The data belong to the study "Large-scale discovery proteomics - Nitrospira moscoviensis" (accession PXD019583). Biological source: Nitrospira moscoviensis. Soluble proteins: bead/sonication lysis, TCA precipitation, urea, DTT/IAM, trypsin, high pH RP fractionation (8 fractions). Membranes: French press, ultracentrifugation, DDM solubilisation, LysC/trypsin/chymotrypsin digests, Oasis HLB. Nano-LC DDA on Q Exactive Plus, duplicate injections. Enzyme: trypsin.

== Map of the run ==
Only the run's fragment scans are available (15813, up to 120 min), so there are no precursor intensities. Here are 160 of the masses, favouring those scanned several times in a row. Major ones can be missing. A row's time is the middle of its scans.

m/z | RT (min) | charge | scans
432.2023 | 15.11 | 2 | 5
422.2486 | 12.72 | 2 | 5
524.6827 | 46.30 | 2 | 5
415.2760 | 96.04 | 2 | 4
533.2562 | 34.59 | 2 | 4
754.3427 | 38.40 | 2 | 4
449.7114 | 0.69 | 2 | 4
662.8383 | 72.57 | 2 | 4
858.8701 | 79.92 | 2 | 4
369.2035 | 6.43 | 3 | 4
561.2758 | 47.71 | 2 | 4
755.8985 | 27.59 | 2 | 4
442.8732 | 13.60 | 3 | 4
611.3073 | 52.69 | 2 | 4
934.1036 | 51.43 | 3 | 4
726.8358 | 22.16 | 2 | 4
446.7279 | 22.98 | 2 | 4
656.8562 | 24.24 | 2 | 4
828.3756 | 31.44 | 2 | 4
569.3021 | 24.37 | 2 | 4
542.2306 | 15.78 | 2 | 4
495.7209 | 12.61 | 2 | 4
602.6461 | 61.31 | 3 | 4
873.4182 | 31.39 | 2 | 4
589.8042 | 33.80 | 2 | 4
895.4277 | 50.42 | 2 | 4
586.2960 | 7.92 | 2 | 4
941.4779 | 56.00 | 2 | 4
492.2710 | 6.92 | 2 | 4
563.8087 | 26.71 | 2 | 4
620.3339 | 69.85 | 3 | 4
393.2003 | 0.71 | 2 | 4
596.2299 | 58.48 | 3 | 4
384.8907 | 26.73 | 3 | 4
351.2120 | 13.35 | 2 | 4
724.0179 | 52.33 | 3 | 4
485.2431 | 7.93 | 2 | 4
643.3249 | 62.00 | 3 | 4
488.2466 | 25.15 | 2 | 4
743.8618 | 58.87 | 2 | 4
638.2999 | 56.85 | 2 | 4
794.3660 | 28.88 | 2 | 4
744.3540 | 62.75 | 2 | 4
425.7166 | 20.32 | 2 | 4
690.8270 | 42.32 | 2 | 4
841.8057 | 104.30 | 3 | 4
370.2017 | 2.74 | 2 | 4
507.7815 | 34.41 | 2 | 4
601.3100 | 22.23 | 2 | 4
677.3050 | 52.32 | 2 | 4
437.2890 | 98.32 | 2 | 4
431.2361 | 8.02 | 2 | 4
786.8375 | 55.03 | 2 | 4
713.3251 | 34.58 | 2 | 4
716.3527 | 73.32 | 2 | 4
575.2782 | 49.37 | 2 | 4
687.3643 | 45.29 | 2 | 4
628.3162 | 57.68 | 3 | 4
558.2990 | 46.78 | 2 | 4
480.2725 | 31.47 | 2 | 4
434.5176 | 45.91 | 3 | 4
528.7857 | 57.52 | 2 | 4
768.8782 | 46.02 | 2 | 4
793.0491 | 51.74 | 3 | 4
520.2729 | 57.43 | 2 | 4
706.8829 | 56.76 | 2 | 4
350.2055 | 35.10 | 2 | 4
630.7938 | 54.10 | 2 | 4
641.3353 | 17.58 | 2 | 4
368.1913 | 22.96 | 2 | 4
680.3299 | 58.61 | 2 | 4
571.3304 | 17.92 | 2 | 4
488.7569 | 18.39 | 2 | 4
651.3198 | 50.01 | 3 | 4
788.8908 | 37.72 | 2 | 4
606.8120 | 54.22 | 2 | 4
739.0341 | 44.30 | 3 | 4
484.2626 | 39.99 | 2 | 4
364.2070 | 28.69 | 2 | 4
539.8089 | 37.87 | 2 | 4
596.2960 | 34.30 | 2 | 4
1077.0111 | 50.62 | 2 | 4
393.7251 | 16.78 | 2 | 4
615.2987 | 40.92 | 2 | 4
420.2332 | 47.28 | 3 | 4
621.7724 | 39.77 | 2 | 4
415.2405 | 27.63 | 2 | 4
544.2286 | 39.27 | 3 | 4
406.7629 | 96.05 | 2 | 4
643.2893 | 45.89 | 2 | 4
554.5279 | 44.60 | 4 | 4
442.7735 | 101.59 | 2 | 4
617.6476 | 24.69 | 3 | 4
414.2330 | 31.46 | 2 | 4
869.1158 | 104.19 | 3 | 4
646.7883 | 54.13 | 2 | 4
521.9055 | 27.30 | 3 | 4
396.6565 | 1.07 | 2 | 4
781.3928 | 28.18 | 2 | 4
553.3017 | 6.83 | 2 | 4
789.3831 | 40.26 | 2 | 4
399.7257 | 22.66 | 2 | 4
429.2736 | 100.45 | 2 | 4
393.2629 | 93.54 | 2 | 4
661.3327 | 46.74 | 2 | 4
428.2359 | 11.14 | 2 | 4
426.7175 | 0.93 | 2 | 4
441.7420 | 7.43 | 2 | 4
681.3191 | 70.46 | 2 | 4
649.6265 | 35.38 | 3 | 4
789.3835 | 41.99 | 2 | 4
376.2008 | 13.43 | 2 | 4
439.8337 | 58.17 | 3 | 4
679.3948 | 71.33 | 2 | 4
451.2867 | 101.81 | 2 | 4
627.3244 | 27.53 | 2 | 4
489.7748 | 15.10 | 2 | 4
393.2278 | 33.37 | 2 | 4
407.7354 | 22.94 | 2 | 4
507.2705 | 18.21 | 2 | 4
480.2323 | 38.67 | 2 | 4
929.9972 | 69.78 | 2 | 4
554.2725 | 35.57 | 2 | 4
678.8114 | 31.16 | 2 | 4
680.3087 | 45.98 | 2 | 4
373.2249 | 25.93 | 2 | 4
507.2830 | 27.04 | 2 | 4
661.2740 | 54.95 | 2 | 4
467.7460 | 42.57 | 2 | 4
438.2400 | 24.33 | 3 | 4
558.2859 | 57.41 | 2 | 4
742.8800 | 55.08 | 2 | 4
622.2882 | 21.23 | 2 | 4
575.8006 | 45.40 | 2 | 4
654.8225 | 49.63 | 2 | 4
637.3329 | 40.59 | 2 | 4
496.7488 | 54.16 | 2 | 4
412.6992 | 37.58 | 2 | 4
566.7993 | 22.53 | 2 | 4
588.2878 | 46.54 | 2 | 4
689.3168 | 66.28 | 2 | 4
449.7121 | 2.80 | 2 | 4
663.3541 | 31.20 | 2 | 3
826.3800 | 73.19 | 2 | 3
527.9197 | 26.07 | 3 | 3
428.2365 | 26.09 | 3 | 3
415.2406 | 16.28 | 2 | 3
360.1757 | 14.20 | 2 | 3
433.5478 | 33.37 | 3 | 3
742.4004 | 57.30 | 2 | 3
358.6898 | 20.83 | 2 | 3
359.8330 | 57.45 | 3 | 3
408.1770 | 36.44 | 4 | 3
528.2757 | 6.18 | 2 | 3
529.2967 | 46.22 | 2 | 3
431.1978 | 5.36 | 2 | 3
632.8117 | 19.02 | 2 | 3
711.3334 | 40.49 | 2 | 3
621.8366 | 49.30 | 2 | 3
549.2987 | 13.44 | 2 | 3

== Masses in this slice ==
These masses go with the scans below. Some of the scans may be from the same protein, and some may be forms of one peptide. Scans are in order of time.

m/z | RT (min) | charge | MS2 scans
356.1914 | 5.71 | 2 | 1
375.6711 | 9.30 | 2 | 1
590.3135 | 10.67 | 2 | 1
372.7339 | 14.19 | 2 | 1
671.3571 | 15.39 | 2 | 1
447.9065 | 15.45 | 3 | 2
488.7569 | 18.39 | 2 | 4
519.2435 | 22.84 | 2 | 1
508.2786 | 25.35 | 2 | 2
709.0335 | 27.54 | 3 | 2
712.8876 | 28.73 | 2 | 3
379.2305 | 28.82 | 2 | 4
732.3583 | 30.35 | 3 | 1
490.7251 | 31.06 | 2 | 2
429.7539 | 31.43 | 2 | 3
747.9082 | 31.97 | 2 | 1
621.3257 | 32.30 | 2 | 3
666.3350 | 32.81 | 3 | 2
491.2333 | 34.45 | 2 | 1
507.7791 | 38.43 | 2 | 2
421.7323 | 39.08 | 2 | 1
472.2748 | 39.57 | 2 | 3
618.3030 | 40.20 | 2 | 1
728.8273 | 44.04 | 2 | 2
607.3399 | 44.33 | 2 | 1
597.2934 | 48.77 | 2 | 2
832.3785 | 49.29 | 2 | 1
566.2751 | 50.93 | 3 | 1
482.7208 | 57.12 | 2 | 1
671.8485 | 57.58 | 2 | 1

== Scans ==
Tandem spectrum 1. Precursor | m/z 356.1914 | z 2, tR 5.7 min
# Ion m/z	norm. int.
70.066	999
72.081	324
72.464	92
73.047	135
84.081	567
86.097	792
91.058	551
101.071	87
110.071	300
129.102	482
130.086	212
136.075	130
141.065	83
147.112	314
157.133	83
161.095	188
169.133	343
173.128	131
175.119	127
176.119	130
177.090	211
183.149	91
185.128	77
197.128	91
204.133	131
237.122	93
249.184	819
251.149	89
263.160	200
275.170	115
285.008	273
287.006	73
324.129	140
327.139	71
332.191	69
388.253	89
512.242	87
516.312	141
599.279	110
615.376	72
Peak annotations: 84.081 -> imm K-NH3, 86.097 -> imm L/I, 110.071 -> imm H, 129.102 -> y1-H2O, 130.086 -> y1-NH3, 147.112 -> y1, 204.133 -> y2, 263.160 -> y5++, 275.170 -> y3, 324.129 -> b3, 388.253 -> y4
Candidate sequences:
1) ADHLAGK - 99%
From: Viral histone-like protein (hupB, A0A0K2GIF8)

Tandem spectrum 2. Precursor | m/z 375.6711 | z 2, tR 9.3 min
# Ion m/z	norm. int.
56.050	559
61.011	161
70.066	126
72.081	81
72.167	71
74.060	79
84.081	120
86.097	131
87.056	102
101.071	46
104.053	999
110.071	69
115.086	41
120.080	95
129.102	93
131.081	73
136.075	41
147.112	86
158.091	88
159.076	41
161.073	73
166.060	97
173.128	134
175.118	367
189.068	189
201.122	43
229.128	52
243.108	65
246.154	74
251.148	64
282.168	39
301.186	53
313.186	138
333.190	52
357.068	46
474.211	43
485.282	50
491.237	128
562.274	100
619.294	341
Peak annotations: 87.056 -> imm N, 104.053 -> imm M, 158.091 -> y1-NH3, 161.073 -> a2, 175.118 -> y1, 189.068 -> b2, 229.128 -> y2-NH3, 243.108 -> internal-GAN, 246.154 -> y2, 474.211 -> y4-NH3, 491.237 -> y4, 562.274 -> y5, 619.294 -> y6
Candidate sequences:
1) MGANMAR - 99%
From: Putative 3-hydroxyisobutyrate dehydrogenase (NITMOv2_2331, A0A0K2GCR0)

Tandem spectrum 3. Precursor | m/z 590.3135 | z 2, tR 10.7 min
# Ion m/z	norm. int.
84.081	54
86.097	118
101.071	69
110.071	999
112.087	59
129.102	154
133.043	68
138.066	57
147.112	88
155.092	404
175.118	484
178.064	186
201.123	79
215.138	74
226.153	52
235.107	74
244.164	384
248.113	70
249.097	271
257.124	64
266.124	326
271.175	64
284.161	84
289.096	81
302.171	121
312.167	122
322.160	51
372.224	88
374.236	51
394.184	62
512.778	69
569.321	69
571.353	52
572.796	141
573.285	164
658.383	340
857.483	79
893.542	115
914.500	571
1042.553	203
Peak annotations: 101.071 -> imm Q, 110.071 -> imm H, 112.087 -> imm R-NH3, 175.118 -> y1, 201.123 -> internal-VT, 248.113 -> b2-H2O, 249.097 -> b2-NH3, 257.124 -> internal-QGA, 266.124 -> b2, 284.161 -> internal-PSV, 394.184 -> b4, 512.778 -> y10-H2O++, 658.383 -> y6, 857.483 -> y8, 914.500 -> y9, 1042.553 -> y10
Candidate sequences:
1) HQGAQPSVTVR - 99%
From: Small ribosomal subunit protein bS16 (rpsP, A0A0K2GGK0)

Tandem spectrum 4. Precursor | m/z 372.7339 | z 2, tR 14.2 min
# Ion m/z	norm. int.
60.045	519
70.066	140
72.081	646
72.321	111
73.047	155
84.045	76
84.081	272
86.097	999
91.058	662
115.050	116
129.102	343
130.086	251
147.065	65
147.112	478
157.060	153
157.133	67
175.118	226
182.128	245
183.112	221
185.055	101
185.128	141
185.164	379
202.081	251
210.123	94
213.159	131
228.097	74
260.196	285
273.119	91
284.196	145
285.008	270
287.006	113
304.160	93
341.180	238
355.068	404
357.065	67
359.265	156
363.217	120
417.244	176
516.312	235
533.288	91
Peak annotations: 60.045 -> a1, 72.081 -> imm V, 84.081 -> imm K-NH3, 86.097 -> imm L/I, 129.102 -> y1-H2O, 130.086 -> y1-NH3, 147.112 -> y1, 157.133 -> internal-AI-CO, 185.055 -> b2-NH3, 185.128 -> internal-AI, 185.164 -> internal-IV-CO, 202.081 -> b2, 213.159 -> internal-IV, 260.196 -> y2, 273.119 -> b3, 284.196 -> internal-AIV, 359.265 -> y3
Candidate sequences:
1) SNAIVIK - 98%
From: UvrABC system protein A (uvrA, A0A0K2G7P1)

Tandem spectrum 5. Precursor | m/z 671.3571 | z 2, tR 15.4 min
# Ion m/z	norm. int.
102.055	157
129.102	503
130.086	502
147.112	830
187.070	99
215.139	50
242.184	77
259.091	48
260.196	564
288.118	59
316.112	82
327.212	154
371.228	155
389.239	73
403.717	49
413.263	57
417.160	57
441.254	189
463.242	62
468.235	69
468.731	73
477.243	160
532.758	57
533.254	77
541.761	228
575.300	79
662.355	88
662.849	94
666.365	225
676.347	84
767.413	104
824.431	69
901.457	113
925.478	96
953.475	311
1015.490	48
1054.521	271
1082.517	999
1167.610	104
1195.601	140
Peak annotations: 102.055 -> imm E, 129.102 -> y1-H2O, 130.086 -> y1-NH3, 147.112 -> y1, 187.070 -> internal-GE, 242.184 -> y2-H2O, 259.091 -> internal-EE, 260.196 -> y2, 288.118 -> internal-TGE, 316.112 -> internal-GEE, 327.212 -> b3, 371.228 -> y3-H2O, 389.239 -> y3, 403.717 -> b8-H2O++, 413.263 -> a4, 417.160 -> internal-TGEE, 441.254 -> b4, 468.235 -> b9-H2O++, 468.731 -> b9-NH3++, 477.243 -> b9++, 532.758 -> b10-H2O++, 533.254 -> b10-NH3++, 541.761 -> b10++, 575.300 -> y5, 662.355 -> precursor-H2O++, 662.849 -> precursor-NH3++, 666.365 -> b6, 676.347 -> y6, 767.413 -> b7, 824.431 -> b8, 901.457 -> y8, 925.478 -> a9, 953.475 -> b9, 1054.521 -> a10, 1082.517 -> b10, 1167.610 -> a11, 1195.601 -> b11
Candidate sequences:
1) IGRNPQTGEEIK - 99%
From: Viral histone-like protein (hupB, A0A0K2GIF8)

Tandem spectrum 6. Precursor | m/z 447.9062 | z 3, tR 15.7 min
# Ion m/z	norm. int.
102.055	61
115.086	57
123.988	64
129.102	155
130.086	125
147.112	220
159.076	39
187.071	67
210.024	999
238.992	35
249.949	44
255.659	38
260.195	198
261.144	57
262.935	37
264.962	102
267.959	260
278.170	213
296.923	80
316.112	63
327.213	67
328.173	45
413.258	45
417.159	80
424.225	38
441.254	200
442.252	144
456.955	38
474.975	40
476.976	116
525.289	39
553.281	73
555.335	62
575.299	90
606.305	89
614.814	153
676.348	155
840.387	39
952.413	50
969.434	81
Same neutral mass as scan 5, at another charge and at about the same time. The peaks in common include that scan's b3, b4, y1, y2, y5 and y6.
Peak annotations: 102.055 -> imm E, 129.102 -> y1-H2O, 130.086 -> y1-NH3, 147.112 -> y1, 260.195 -> y2, 261.144 -> b5-NH3++, 316.112 -> internal-GEE, 327.213 -> b3, 328.173 -> internal-GRN, 413.258 -> a4, 417.159 -> internal-TGEE, 424.225 -> b4-NH3, 441.254 -> b4, 575.299 -> y5, 606.305 -> y11-NH3++, 614.814 -> y11++, 676.348 -> y6
Candidate sequences:
1) IGRNPQTGEEIK - 99%
From: Viral histone-like protein (hupB, A0A0K2GIF8)

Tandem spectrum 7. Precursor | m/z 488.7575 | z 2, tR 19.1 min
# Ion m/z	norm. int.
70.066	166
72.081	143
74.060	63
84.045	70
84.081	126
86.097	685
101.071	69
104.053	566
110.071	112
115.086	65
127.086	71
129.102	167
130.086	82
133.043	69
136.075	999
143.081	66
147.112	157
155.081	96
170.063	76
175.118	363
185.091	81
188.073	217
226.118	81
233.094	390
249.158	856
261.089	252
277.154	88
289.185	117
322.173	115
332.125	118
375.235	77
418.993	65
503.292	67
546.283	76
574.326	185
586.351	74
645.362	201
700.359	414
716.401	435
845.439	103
Peak annotations: 70.066 -> imm P, 84.045 -> imm E-H2O, 84.081 -> imm K-NH3, 86.097 -> imm L/I, 115.086 -> internal-AA-CO, 127.086 -> internal-GP-CO, 129.102 -> y1-H2O, 130.086 -> y1-NH3, 136.075 -> imm Y, 143.081 -> internal-AA, 147.112 -> y1, 155.081 -> internal-GP, 226.118 -> internal-GPA, 249.158 -> a2, 277.154 -> b2, 289.185 -> y3, 322.173 -> y7++, 546.283 -> y6, 700.359 -> y8
Candidate sequences:
1) YIGPAGEAAK - 99%
From: Putative 3-hydroxyisobutyrate dehydrogenase (NITMOv2_2331, A0A0K2GCR0)
Probable second peptide in the scan: MEAAAQSLR [z=2] - 175.118 -> y1, 261.089 -> b2, 332.125 -> b3, 375.235 -> y3, 503.292 -> y4, 574.326 -> y5, 645.362 -> y6, 716.401 -> y7, 845.439 -> y8

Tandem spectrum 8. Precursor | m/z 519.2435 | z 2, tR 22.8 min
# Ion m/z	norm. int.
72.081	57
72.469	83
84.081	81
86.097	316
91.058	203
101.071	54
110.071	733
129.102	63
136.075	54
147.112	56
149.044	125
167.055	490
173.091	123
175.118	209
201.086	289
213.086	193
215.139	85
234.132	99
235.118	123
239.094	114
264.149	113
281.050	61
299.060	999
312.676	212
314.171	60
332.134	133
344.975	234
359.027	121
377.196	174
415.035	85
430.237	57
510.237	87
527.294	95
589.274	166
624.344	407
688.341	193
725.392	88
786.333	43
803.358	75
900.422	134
Peak annotations: 72.081 -> imm V, 110.071 -> imm H, 175.118 -> y1, 235.118 -> b2, 332.134 -> b3-H2O, 377.196 -> y3, 510.237 -> precursor-H2O++, 589.274 -> y5, 688.341 -> y6, 900.422 -> y8
Candidate sequences:
1) HPDVPDAMR - 99%
From: Glycogen operon protein GlgX-like protein (glgX, A0A0K2GH55)
Probable second peptide in the scan: AELTPPPGTR [z=2] - 201.086 -> b2, 314.171 -> b3, 430.237 -> y4, 527.294 -> y5, 624.344 -> y6, 725.392 -> y7

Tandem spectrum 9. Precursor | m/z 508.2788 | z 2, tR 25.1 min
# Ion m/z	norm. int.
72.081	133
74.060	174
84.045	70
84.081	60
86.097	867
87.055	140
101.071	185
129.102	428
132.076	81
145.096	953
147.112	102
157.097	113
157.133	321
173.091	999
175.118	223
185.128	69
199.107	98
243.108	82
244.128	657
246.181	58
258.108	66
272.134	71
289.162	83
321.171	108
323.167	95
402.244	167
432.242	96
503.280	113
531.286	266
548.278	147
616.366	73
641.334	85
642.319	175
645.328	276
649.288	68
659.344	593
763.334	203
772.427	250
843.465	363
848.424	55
Peak annotations: 74.060 -> a1, 84.045 -> imm E-H2O, 86.097 -> imm L/I, 87.055 -> imm N, 101.071 -> imm Q, 145.096 -> a2, 157.133 -> internal-AI-CO, 173.091 -> b2, 175.118 -> y1, 185.128 -> internal-AI, 244.128 -> b3, 258.108 -> internal-QE, 272.134 -> y2-NH3, 289.162 -> y2, 321.171 -> y5-H2O++, 402.244 -> y3, 531.286 -> y4, 641.334 -> y5-H2O, 642.319 -> y5-NH3, 659.344 -> y5, 772.427 -> y6, 843.465 -> y7
Candidate sequences:
1) TAAIQELNR - 99%
From: O-methyltransferase MdmC (mdmC, A0A0K2G8R7)

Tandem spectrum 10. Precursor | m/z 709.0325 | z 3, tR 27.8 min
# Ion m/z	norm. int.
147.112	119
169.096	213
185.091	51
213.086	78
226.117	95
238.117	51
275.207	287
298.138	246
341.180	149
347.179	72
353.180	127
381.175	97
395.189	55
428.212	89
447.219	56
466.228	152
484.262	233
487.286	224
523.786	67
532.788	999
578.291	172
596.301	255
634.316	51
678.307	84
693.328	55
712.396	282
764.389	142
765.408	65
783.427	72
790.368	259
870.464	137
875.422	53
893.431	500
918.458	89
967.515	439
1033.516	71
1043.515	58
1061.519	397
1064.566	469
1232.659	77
Peak annotations: 147.112 -> y1, 169.096 -> internal-PA, 185.091 -> internal-SP, 213.086 -> internal-PD, 226.117 -> internal-PQ, 275.207 -> y2, 298.138 -> internal-PAE, 341.180 -> internal-PDK, 347.179 -> b7++, 353.180 -> internal-APPS, 381.175 -> internal-PDPA, 395.189 -> internal-PAEP, 428.212 -> b4, 447.219 -> b9++, 466.228 -> internal-PAPAE, 484.262 -> y9++, 487.286 -> y4, 523.786 -> y10-H2O++, 532.788 -> y10++, 578.291 -> b6-H2O, 596.301 -> b6, 712.396 -> y6, 764.389 -> b8, 783.427 -> y7, 870.464 -> y8, 875.422 -> b9-H2O, 893.431 -> b9, 967.515 -> y9, 1043.515 -> b11-H2O, 1061.519 -> b11, 1064.566 -> y10, 1232.659 -> y12
Candidate sequences:
1) KSPDPAPAEPAPPSAPQPDKK - 99%
From: Uncharacterized protein (NITMOv2_3779, A0A0K2GGT6)

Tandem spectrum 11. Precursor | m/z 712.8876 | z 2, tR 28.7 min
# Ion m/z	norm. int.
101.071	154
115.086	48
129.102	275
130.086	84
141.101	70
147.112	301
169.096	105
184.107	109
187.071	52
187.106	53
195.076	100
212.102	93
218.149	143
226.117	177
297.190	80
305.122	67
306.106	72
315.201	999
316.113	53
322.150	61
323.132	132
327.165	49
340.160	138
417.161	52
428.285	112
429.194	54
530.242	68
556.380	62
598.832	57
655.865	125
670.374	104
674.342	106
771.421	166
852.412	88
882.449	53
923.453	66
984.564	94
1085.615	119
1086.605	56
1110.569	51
Peak annotations: 101.071 -> imm Q, 129.102 -> y1-H2O, 130.086 -> y1-NH3, 141.101 -> internal-PA-CO, 147.112 -> y1, 169.096 -> internal-PA, 184.107 -> a2, 187.071 -> internal-GE, 195.076 -> b2-NH3, 212.102 -> b2, 218.149 -> y2, 226.117 -> internal-PQ, 297.190 -> y3-H2O, 315.201 -> y3, 316.113 -> internal-GEE, 322.150 -> b3-H2O, 323.132 -> b3-NH3, 327.165 -> internal-PQT, 340.160 -> b3, 417.161 -> internal-TGEE, 428.285 -> y4, 429.194 -> internal-GEEI, 556.380 -> y5, 598.832 -> y11-NH3++, 655.865 -> y12++, 984.564 -> y9, 1085.615 -> y10, 1110.569 -> b10
Candidate sequences:
1) NPQTGEEIKIPAK - 99%
From: Viral histone-like protein (hupB, A0A0K2GIF8)

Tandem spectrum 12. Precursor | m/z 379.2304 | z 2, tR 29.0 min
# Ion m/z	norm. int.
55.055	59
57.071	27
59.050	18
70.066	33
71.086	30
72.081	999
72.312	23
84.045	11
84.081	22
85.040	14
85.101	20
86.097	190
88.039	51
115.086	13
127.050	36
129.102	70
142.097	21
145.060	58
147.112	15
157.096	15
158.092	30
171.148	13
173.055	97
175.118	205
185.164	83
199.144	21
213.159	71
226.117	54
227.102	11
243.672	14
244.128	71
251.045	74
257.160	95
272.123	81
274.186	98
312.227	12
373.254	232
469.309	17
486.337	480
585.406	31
Peak annotations: 72.081 -> imm V, 86.097 -> imm L/I, 88.039 -> a1, 129.102 -> internal-GV-CO, 145.060 -> a2, 157.096 -> internal-GV, 158.092 -> y1-NH3, 171.148 -> internal-VV-CO, 173.055 -> b2, 175.118 -> y1, 185.164 -> internal-VL-CO, 199.144 -> internal-VV, 213.159 -> internal-VL, 243.672 -> y4++, 244.128 -> a3, 257.160 -> y2-NH3, 272.123 -> b3, 274.186 -> y2, 312.227 -> internal-VLV, 373.254 -> y3, 469.309 -> y4-NH3, 486.337 -> y4, 585.406 -> y5
Candidate sequences:
1) DGVLVVR - 99%
From: O-methyltransferase MdmC (mdmC, A0A0K2G8R7)

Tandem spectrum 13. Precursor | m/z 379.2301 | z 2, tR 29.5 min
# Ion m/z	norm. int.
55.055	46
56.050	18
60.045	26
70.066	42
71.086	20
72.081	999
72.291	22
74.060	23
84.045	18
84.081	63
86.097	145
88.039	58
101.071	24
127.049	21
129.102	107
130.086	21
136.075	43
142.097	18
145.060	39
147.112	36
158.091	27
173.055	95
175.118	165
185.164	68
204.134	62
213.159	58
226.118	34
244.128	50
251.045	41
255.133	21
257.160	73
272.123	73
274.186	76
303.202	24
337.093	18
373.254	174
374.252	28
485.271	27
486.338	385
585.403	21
The same precursor as scan 12 and at about the same time. Shared peaks include scan 12's b2, b3, y1, y2, y3, y4 and y5.
Peak annotations: 72.081 -> imm V, 86.097 -> imm L/I, 88.039 -> a1, 145.060 -> a2, 158.091 -> y1-NH3, 173.055 -> b2, 175.118 -> y1, 185.164 -> internal-VL-CO, 213.159 -> internal-VL, 244.128 -> a3, 257.160 -> y2-NH3, 272.123 -> b3, 274.186 -> y2, 373.254 -> y3, 486.338 -> y4, 585.403 -> y5
Candidate sequences:
1) DGVLVVR - 99%
From: O-methyltransferase MdmC (mdmC, A0A0K2G8R7)

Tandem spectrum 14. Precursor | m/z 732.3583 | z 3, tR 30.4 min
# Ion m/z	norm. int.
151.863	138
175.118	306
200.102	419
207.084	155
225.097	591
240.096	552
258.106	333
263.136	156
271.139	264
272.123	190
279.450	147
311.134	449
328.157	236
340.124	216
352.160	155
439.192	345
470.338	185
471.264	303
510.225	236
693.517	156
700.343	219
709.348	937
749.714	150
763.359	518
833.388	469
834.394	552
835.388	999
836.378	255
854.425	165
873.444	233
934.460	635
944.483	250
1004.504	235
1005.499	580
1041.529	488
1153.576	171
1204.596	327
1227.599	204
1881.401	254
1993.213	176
Peak annotations: 175.118 -> y1, 207.084 -> b2-H2O, 225.097 -> b2, 340.124 -> b3, 352.160 -> internal-HDV, 439.192 -> b4, 471.264 -> y4, 873.444 -> y8, 944.483 -> y9, 1041.529 -> y10, 1227.599 -> y12
Candidate sequences:
1) SHDVTGLEKGEPAATTEPAQR with an M+1 precursor - 90%
From: PilZ domain-containing protein (NITMOv2_3916, A0A0K2GI58)

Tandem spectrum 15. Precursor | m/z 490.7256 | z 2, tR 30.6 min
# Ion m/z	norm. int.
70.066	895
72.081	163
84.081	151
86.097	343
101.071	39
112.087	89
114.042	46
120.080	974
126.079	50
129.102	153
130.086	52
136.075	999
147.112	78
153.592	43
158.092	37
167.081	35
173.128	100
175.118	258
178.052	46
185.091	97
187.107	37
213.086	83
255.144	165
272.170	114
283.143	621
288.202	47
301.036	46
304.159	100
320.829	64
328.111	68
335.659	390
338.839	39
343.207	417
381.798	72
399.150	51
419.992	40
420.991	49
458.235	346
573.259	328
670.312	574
Peak annotations: 70.066 -> imm P, 112.087 -> imm R-NH3, 120.080 -> imm F, 136.075 -> imm Y, 158.092 -> y1-NH3, 175.118 -> y1, 185.091 -> internal-PD-CO, 213.086 -> internal-PD, 255.144 -> y2-NH3, 272.170 -> y2, 283.143 -> a2, 328.111 -> internal-PDD, 335.659 -> y6++, 343.207 -> y3, 399.150 -> internal-PDDA, 458.235 -> y4, 573.259 -> y5, 670.312 -> y6
Candidate sequences:
1) FYPDDAPR - 99%
From: Peptidyl-prolyl cis-trans isomerase (ppiC, A0A0K2GG93)

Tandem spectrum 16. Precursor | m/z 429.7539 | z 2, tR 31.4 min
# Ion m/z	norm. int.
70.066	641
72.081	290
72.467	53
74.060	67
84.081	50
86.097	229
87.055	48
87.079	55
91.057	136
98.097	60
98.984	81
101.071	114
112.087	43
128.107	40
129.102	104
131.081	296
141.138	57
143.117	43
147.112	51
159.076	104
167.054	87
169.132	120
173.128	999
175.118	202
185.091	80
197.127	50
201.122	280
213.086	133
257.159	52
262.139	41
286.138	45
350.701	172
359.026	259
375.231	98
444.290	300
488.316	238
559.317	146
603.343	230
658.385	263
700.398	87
Peak annotations: 72.081 -> imm V, 74.060 -> a1, 86.097 -> imm L/I, 112.087 -> imm R-NH3, 173.128 -> a2, 175.118 -> y1, 201.122 -> b2, 257.159 -> y2-NH3, 286.138 -> internal-DGI, 444.290 -> y4, 559.317 -> y5, 658.385 -> y6
Candidate sequences:
1) TVVDGIVR - 99%
From: NADH-quinone oxidoreductase, membrane subunit L (nuoL, A0A0K2G6W3)
Probable second peptide in the scan: SAPDLSLR [z=2] - 159.076 -> b2, 375.231 -> y3, 488.316 -> y4, 603.343 -> y5, 700.398 -> y6

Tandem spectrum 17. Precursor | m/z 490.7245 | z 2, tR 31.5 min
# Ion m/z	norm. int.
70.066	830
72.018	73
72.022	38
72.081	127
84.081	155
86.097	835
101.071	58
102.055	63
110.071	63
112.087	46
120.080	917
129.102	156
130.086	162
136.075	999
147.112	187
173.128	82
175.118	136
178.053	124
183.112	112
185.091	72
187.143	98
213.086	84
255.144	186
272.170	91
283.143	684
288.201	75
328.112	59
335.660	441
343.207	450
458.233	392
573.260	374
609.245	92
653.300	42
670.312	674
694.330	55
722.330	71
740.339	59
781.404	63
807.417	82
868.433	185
Same precursor as scan 15. Recurring here: scan 15's y1, y2, y3, y4, y5, y6 and y6++.
Peak annotations: 70.066 -> imm P, 112.087 -> imm R-NH3, 120.080 -> imm F, 136.075 -> imm Y, 175.118 -> y1, 185.091 -> internal-PD-CO, 213.086 -> internal-PD, 255.144 -> y2-NH3, 272.170 -> y2, 283.143 -> a2, 328.112 -> internal-PDD, 335.660 -> y6++, 343.207 -> y3, 458.233 -> y4, 573.260 -> y5, 670.312 -> y6
Candidate sequences:
1) FYPDDAPR - 99%
From: Peptidyl-prolyl cis-trans isomerase (ppiC, A0A0K2GG93)

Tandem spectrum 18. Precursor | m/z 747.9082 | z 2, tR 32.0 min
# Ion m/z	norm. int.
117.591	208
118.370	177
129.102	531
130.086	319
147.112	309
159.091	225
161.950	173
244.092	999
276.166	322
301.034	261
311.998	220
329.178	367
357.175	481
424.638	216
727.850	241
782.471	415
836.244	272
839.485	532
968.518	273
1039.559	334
Peak annotations: 129.102 -> y1-H2O, 130.086 -> y1-NH3, 147.112 -> y1, 244.092 -> b3, 329.178 -> a4, 357.175 -> b4, 782.471 -> y7, 839.485 -> y8, 968.518 -> y9, 1039.559 -> y10
Candidate sequences:
1) GGEIVAEGPPKEIAK - 90%
From: UvrABC system protein A (uvrA, A0A0K2G7P1)

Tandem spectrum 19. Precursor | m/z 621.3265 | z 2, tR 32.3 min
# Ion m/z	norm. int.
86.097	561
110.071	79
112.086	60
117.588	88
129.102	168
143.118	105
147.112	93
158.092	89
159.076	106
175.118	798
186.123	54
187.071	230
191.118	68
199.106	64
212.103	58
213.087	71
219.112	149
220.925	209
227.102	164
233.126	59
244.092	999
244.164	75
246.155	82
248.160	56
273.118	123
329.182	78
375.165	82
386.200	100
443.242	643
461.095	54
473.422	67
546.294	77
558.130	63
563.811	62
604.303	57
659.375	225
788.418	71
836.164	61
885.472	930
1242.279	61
Peak annotations: 86.097 -> imm L/I, 112.086 -> imm R-NH3, 158.092 -> y1-NH3, 159.076 -> a2, 175.118 -> y1, 187.071 -> b2, 199.106 -> internal-PE-CO, 227.102 -> internal-PE, 244.092 -> b3, 273.118 -> y2-NH3, 386.200 -> y6-NH3++, 443.242 -> y7++, 546.294 -> y4, 563.811 -> y10++, 659.375 -> y5, 788.418 -> y6, 885.472 -> y7
Candidate sequences:
1) DAGLPELKQDR - 99%
From: Small ribosomal subunit protein bS16 (rpsP, A0A0K2GGK0)

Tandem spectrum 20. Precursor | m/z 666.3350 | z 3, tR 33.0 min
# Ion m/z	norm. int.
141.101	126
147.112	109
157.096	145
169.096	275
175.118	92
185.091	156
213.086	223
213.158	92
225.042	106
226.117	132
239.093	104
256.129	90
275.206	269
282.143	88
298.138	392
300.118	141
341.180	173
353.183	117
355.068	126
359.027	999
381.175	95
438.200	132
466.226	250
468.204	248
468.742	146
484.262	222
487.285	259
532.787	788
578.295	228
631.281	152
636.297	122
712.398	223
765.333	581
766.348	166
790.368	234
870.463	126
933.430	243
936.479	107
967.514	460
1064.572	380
Relative to scan 10, the neutral mass is about 128.09 Da lighter. Recurring here: scan 10's y2, y4, y6, y8, y9, y9++, y10 and y10++. Shifted by that mass: that scan's b4 to 300.118 (b3 here), b6 to 468.204 (b5 here), b8 to 636.297 (b7 here), b9 to 765.333 (b8 here), b11 to 933.430 (b10 here).
Peak annotations: 141.101 -> internal-PA-CO, 147.112 -> y1, 157.096 -> a2, 169.096 -> internal-PA, 185.091 -> b2, 213.086 -> internal-PD, 226.117 -> internal-PQ, 256.129 -> internal-PSA, 275.206 -> y2, 282.143 -> internal-PPS, 298.138 -> internal-PAE, 300.118 -> b3, 341.180 -> internal-PDK, 353.183 -> internal-APPS, 381.175 -> internal-PDPA, 466.226 -> internal-PAPAE, 468.204 -> b5, 484.262 -> y9++, 487.285 -> y4, 532.787 -> y10++, 636.297 -> b7, 712.398 -> y6, 765.333 -> b8, 870.463 -> y8, 933.430 -> b10, 967.514 -> y9, 1064.572 -> y10
Candidate sequences:
1) SPDPAPAEPAPPSAPQPDKK - 99%
From: Uncharacterized protein (NITMOv2_3779, A0A0K2GGT6)

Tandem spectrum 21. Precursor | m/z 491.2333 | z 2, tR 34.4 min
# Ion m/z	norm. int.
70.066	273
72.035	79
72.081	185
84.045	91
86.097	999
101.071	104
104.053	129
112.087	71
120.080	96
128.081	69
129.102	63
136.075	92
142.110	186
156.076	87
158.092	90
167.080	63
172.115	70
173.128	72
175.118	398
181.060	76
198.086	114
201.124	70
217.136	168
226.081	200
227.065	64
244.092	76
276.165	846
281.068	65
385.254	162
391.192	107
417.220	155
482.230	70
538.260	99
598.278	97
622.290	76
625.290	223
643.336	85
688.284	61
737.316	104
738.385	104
Peak annotations: 84.045 -> imm Q-NH3, 86.097 -> imm L/I, 101.071 -> a1, 112.087 -> imm R-NH3, 120.080 -> imm F, 158.092 -> y1-NH3, 173.128 -> internal-LS-CO, 175.118 -> y1, 201.124 -> internal-LS, 226.081 -> b2-H2O, 227.065 -> b2-NH3, 244.092 -> b2, 276.165 -> y2, 391.192 -> y3, 482.230 -> precursor-H2O++, 538.260 -> y4, 625.290 -> y5
Candidate sequences:
1) QDLSFDTR - 99%
From: Glycogen operon protein GlgX-like protein (glgX, A0A0K2GH55)

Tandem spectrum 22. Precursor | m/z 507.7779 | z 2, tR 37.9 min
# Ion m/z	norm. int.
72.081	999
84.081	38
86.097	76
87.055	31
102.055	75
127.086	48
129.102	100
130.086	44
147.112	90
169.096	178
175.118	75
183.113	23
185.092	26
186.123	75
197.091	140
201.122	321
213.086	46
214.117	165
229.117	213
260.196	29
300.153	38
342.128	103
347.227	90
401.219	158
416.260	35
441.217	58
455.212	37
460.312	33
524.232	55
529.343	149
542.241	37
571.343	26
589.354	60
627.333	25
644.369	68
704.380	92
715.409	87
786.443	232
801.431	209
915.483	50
Peak annotations: 72.081 -> imm V, 86.097 -> imm L/I, 102.055 -> imm E, 175.118 -> y1, 201.122 -> a2, 229.117 -> b2, 300.153 -> b3, 416.260 -> y3, 529.343 -> y4, 644.369 -> y5, 715.409 -> y6, 786.443 -> y7, 915.483 -> y8
Candidate sequences:
1) VEAADLQLR - 90%
From: YhdP central domain-containing protein (NITMOv2_3250, A0A0K2GFA7)
Probable second peptide in the scan: VNPDELSLK [z=2] - 147.112 -> y1, 214.117 -> b2, 260.196 -> y2, 347.227 -> y3, 460.312 -> y4, 589.354 -> y5, 704.380 -> y6, 801.431 -> y7

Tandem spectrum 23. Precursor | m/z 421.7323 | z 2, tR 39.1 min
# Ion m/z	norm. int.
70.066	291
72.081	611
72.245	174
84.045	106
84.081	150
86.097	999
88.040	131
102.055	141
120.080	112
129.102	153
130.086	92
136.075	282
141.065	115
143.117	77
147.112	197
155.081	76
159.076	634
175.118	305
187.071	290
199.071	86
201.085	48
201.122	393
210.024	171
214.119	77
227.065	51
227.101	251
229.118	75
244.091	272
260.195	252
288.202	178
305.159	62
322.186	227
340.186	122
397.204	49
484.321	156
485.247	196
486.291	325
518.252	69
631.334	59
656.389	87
Relative to scan 19, this peptide measures about 399.19 Da lighter. The peaks in common include that scan's b2 and b3. Moved by the same mass: that scan's y7 to 486.291 (y4 here).
Peak annotations: 70.066 -> imm P, 84.045 -> imm E-H2O, 84.081 -> imm K-NH3, 86.097 -> imm L/I, 88.040 -> a1, 102.055 -> imm E, 129.102 -> y1-H2O, 130.086 -> y1-NH3, 147.112 -> y1, 159.076 -> a2, 187.071 -> b2, 227.101 -> internal-PE, 244.091 -> b3, 260.195 -> y2, 340.186 -> internal-LPE, 397.204 -> internal-GLPE, 486.291 -> y4, 656.389 -> y6
Candidate sequences:
1) DAGLPELK - 99%
From: Small ribosomal subunit protein bS16 (rpsP, A0A0K2GGK0)

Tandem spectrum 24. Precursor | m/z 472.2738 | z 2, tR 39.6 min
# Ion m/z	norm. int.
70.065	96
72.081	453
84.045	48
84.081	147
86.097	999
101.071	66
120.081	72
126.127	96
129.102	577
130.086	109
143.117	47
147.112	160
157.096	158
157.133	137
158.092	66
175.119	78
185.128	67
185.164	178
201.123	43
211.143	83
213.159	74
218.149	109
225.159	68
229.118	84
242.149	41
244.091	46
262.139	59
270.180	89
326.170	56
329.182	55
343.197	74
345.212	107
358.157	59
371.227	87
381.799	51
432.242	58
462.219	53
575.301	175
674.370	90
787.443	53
Peak annotations: 72.081 -> imm V, 84.045 -> imm E-H2O, 84.081 -> imm K-NH3, 86.097 -> imm L/I, 129.102 -> a2, 130.086 -> y1-NH3, 147.112 -> y1, 157.096 -> b2, 185.164 -> internal-VL-CO, 201.123 -> y2-NH3, 213.159 -> internal-VL, 218.149 -> y2, 229.118 -> internal-LD, 270.180 -> b3, 329.182 -> y3-H2O, 358.157 -> internal-LDE, 462.219 -> y4, 575.301 -> y5, 674.370 -> y6
Candidate sequences:
1) GVLVLDEAK - 99%
From: YhdP central domain-containing protein (NITMOv2_3250, A0A0K2GFA7)

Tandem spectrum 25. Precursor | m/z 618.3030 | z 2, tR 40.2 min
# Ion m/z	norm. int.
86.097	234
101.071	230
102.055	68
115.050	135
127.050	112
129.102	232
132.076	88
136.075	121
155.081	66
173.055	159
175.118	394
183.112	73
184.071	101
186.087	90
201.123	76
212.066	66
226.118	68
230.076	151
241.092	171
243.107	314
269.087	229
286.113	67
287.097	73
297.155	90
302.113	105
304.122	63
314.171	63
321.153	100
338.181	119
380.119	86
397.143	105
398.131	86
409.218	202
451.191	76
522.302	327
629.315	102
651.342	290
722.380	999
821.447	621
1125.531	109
Peak annotations: 86.097 -> imm L/I, 101.071 -> imm Q, 102.055 -> imm E, 115.050 -> internal-GG, 136.075 -> imm Y, 173.055 -> b2, 175.118 -> y1, 186.087 -> internal-GQ, 212.066 -> b3-H2O, 230.076 -> b3, 243.107 -> internal-GGQ, 269.087 -> b4-H2O, 287.097 -> b4, 314.171 -> internal-AEL, 321.153 -> y2-NH3, 338.181 -> y2, 397.143 -> b5-H2O, 398.131 -> b5-NH3, 409.218 -> y3, 522.302 -> y4, 651.342 -> y5, 722.380 -> y6, 821.447 -> y7
Candidate sequences:
1) GDGGQVAELAYR - 99%
From: Glycogen operon protein GlgX-like protein (glgX, A0A0K2GH55)

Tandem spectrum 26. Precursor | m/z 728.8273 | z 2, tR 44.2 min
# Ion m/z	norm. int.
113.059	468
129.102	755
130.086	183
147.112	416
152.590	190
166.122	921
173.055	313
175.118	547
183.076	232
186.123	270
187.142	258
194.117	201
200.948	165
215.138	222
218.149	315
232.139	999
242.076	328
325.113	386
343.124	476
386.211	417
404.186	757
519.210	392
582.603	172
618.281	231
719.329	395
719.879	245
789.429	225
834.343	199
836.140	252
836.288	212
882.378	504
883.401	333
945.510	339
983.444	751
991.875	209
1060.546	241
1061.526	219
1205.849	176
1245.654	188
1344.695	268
Peak annotations: 173.055 -> b2, 175.118 -> y1, 232.139 -> y2, 242.076 -> b3-H2O, 343.124 -> b4-H2O, 404.186 -> y4, 519.210 -> y5, 618.281 -> y6, 719.329 -> y7, 983.444 -> y9
Candidate sequences:
1) DGSTLTYTVN[Deamidated]GDGR - 99%
From: Lipoprotein (NITMOv2_1951, A0A0K2GBP1)

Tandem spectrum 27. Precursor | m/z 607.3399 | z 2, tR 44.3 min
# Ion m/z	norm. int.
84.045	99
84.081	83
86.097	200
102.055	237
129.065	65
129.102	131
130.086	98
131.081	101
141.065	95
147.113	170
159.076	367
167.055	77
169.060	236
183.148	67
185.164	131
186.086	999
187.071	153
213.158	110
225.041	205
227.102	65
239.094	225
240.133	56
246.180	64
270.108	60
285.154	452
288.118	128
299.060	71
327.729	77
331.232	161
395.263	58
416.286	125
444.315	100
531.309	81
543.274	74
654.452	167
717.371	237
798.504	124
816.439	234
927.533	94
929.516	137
Peak annotations: 84.045 -> imm E-H2O, 84.081 -> imm K-NH3, 86.097 -> imm L/I, 102.055 -> imm E, 129.102 -> y1-H2O, 130.086 -> y1-NH3, 147.113 -> y1, 169.060 -> b2-NH3, 185.164 -> internal-VI-CO, 186.086 -> b2, 187.071 -> internal-GE, 213.158 -> internal-VI, 246.180 -> y2, 285.154 -> b3, 416.286 -> y4, 531.309 -> y5, 717.371 -> y7, 816.439 -> y8, 929.516 -> y9
Candidate sequences:
1) GQVIVGEDGLVK - 99%
From: Cell shape determination protein CcmA (NITMOv2_4096, A0A0K2GHP5)
Probable second peptide in the scan: TGEEGSPIIALK [z=2] - 159.076 -> b2, 288.118 -> b3, 331.232 -> y3, 444.315 -> y4, 654.452 -> y6, 798.504 -> y8

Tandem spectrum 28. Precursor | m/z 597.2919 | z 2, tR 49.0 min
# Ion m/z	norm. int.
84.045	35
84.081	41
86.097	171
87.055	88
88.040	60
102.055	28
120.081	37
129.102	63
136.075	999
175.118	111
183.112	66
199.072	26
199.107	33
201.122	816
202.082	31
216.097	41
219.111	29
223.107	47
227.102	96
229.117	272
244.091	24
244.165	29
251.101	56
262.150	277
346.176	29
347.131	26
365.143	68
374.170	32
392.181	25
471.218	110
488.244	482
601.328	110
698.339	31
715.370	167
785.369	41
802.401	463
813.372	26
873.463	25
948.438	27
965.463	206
Peak annotations: 84.045 -> imm E-H2O, 86.097 -> imm L/I, 87.055 -> imm N, 88.040 -> a1, 102.055 -> imm E, 136.075 -> imm Y, 175.118 -> y1, 199.107 -> internal-PE-CO, 201.122 -> a2, 202.082 -> internal-SN, 223.107 -> internal-YS-CO, 227.102 -> internal-PE, 229.117 -> b2, 251.101 -> internal-YS, 262.150 -> y2, 347.131 -> internal-YSN-H2O, 365.143 -> internal-YSN, 374.170 -> b3-H2O, 392.181 -> b3, 471.218 -> y4-NH3, 488.244 -> y4, 601.328 -> y5, 698.339 -> y6-NH3, 715.370 -> y6, 802.401 -> y7, 948.438 -> y8-NH3, 965.463 -> y8
Candidate sequences:
1) DLYSNLPESR - 99%
From: UvrABC system protein A (uvrA, A0A0K2G7P1)

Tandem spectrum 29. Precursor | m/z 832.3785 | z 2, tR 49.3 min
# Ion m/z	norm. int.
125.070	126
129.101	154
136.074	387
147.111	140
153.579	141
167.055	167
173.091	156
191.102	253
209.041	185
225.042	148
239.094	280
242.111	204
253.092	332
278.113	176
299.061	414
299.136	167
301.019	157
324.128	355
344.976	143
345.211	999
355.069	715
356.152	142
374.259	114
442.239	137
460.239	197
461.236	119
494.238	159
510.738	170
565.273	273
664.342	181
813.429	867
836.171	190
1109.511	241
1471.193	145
Peak annotations: 136.074 -> imm Y, 173.091 -> y2-H2O, 191.102 -> y2, 253.092 -> b2, 278.113 -> internal-YGG, 324.128 -> b3, 494.238 -> b5, 510.738 -> b11-H2O++, 565.273 -> b6, 664.342 -> b7, 1109.511 -> b12
Candidate sequences:
1) DHALGAVTDSAAYGGSTA - 90%
From: PilZ domain-containing protein (NITMOv2_3916, A0A0K2GI58)

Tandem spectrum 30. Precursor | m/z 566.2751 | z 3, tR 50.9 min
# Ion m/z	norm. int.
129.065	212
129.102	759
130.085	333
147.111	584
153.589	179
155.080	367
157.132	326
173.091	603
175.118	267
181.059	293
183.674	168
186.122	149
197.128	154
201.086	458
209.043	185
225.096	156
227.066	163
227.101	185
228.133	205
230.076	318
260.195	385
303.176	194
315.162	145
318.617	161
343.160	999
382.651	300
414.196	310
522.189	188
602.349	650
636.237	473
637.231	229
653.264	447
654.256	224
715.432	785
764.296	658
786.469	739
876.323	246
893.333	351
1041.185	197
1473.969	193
Peak annotations: 129.102 -> y1-H2O, 130.085 -> y1-NH3, 147.111 -> y1, 173.091 -> internal-EA-CO, 201.086 -> internal-EA, 225.096 -> internal-SH, 227.066 -> b2-H2O, 228.133 -> internal-LN, 230.076 -> internal-ND, 260.195 -> y2, 318.617 -> b6-H2O++, 343.160 -> internal-LND, 382.651 -> b7-H2O++, 414.196 -> internal-ALND, 522.189 -> b5-H2O, 602.349 -> y5, 636.237 -> b6-H2O, 715.432 -> y6, 764.296 -> b7-H2O, 786.469 -> y7, 893.333 -> b8-H2O
Candidate sequences:
1) EDASHNQEALNDLLK - 90%
From: Urease accessory protein UreG (ureG, A0A0K2G9S2)

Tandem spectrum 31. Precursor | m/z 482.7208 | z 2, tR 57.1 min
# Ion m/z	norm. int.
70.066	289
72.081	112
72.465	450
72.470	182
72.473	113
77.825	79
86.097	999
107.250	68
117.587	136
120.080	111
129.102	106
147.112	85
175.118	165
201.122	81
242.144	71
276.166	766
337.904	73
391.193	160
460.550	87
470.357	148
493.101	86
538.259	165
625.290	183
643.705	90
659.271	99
Compared with scan 21, the neutral mass is about 17.02 Da lighter. Recurring here: scan 21's y1, y2, y3, y4 and y5.
Peak annotations: 86.097 -> imm L/I, 120.080 -> imm F, 175.118 -> y1, 201.122 -> internal-LS, 276.166 -> y2, 391.193 -> y3, 538.259 -> y4, 625.290 -> y5
Candidate sequences:
1) [Gln->pyro-Glu]-QDLSFDTR - 99%
From: Glycogen operon protein GlgX-like protein (glgX, A0A0K2GH55)

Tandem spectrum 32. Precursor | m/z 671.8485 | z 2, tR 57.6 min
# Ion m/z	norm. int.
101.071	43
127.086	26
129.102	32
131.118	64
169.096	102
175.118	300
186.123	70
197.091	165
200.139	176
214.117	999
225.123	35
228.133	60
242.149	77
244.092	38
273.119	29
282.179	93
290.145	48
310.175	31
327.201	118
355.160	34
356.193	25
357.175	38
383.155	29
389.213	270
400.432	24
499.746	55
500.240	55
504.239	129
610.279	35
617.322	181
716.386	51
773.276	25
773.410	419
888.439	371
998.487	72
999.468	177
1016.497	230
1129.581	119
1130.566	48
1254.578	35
Peak annotations: 101.071 -> imm Q, 175.118 -> y1, 186.123 -> a2, 197.091 -> b2-NH3, 200.139 -> internal-NI-CO, 214.117 -> b2, 228.133 -> internal-NI, 242.149 -> internal-IQ, 244.092 -> internal-QD, 273.119 -> y2-NH3, 290.145 -> y2, 310.175 -> b3-NH3, 327.201 -> b3, 356.193 -> internal-NIQ, 357.175 -> internal-IQD, 389.213 -> y3, 499.746 -> y9-H2O++, 500.240 -> y9-NH3++, 504.239 -> y4, 610.279 -> b6-NH3, 617.322 -> y5, 716.386 -> y6, 773.410 -> y7, 888.439 -> y8, 998.487 -> y9-H2O, 999.468 -> y9-NH3, 1016.497 -> y9, 1129.581 -> y10
Candidate sequences:
1) VNIQDGVLDVDR - 99%
From: YhdP central domain-containing protein (NITMOv2_3250, A0A0K2GFA7)

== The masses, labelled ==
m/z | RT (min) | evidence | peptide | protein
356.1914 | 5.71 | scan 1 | ADHLAGK | hupB
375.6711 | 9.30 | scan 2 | MGANMAR | Putative 3-hydroxyisobutyrate dehydrogenase (A0A0K2GCR0)
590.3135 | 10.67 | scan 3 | HQGAQPSVTVR | rpsP
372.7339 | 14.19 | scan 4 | SNAIVIK | uvrA
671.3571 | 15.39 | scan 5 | IGRNPQTGEEIK | hupB
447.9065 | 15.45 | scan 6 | IGRNPQTGEEIK | hupB
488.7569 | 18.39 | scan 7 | YIGPAGEAAK | Putative 3-hydroxyisobutyrate dehydrogenase (A0A0K2GCR0)
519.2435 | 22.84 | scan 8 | HPDVPDAMR | glgX
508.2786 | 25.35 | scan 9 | TAAIQELNR | mdmC
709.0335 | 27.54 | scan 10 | KSPDPAPAEPAPPSAPQPDKK | Uncharacterized protein (A0A0K2GGT6)
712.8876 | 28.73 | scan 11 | NPQTGEEIKIPAK | hupB
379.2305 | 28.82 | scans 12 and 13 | DGVLVVR | mdmC
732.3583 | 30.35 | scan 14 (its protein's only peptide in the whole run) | SHDVTGLEKGEPAATTEPAQR with an M+1 precursor | PilZ domain-containing protein (A0A0K2GI58) (rests on one peptide)
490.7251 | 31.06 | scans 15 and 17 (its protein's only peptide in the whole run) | FYPDDAPR | ppiC (rests on one peptide)
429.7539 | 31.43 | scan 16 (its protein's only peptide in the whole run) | TVVDGIVR | nuoL (rests on one peptide)
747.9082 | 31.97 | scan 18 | GGEIVAEGPPKEIAK | uvrA
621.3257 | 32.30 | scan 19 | DAGLPELKQDR | rpsP
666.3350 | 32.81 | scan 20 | SPDPAPAEPAPPSAPQPDKK | Uncharacterized protein (A0A0K2GGT6)
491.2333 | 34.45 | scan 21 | QDLSFDTR | glgX
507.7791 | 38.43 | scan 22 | VEAADLQLR | YhdP central domain-containing protein (A0A0K2GFA7)
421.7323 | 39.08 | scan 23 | DAGLPELK | rpsP
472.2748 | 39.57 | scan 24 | GVLVLDEAK | YhdP central domain-containing protein (A0A0K2GFA7)
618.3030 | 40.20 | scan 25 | GDGGQVAELAYR | glgX
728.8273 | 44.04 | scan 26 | DGSTLTYTVN[Deamidated]GDGR | Lipoprotein (A0A0K2GBP1)
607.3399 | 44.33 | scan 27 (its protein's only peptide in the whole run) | GQVIVGEDGLVK | Cell shape determination protein CcmA (A0A0K2GHP5) (rests on one peptide)
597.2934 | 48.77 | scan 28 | DLYSNLPESR | uvrA
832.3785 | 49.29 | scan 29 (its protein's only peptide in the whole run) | DHALGAVTDSAAYGGSTA | PilZ domain-containing protein (A0A0K2GI58) (rests on one peptide)
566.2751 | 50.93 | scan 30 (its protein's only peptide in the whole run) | EDASHNQEALNDLLK | ureG (rests on one peptide)
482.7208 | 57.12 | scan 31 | [Gln->pyro-Glu]-QDLSFDTR | glgX
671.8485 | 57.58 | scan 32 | VNIQDGVLDVDR | YhdP central domain-containing protein (A0A0K2GFA7)

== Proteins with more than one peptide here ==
- Scans 1, 5, 6 and 11: 3 peptides of Viral histone-like protein (hupB, A0A0K2GIF8). These scans cover residues 11-17 and 61-76 of its 96 residues.
- Scans 2 and 7: 2 peptides of Putative 3-hydroxyisobutyrate dehydrogenase (NITMOv2_2331, A0A0K2GCR0). These scans cover residues 14-20 and 165-174 of its 296 residues.
- Scans 3, 19 and 23: 3 peptides of Small ribosomal subunit protein bS16 (rpsP, A0A0K2GGK0). These scans cover residues 45-55 and 61-71 of its 96 residues.
- Scans 4, 18 and 28: 3 peptides of UvrABC system protein A (uvrA, A0A0K2G7P1). These scans cover residues 2-8, 607-616 and 806-820 of its 836 residues.
- Scans 8, 21, 25 and 31: 3 peptides of Glycogen operon protein GlgX-like protein (glgX, A0A0K2GH55). These scans cover residues 127-134, 179-187 and 425-436 of its 715 residues.
- Scans 9, 12 and 13: 2 peptides of O-methyltransferase MdmC (mdmC, A0A0K2G8R7). These scans cover residues 180-188 and 205-211 of its 213 residues.
- Scans 10 and 20: 2 peptides of Uncharacterized protein (NITMOv2_3779, A0A0K2GGT6). These scans cover residues 236-256 of its 256 residues.
- Scans 14 and 29: 2 peptides of PilZ domain-containing protein (NITMOv2_3916, A0A0K2GI58). These scans cover residues 2-22 and 122-139 of its 139 residues.
- Scans 22, 24 and 32: 3 peptides of YhdP central domain-containing protein (NITMOv2_3250, A0A0K2GFA7). These scans cover residues 241-249, 608-616 and 841-852 of its 1119 residues.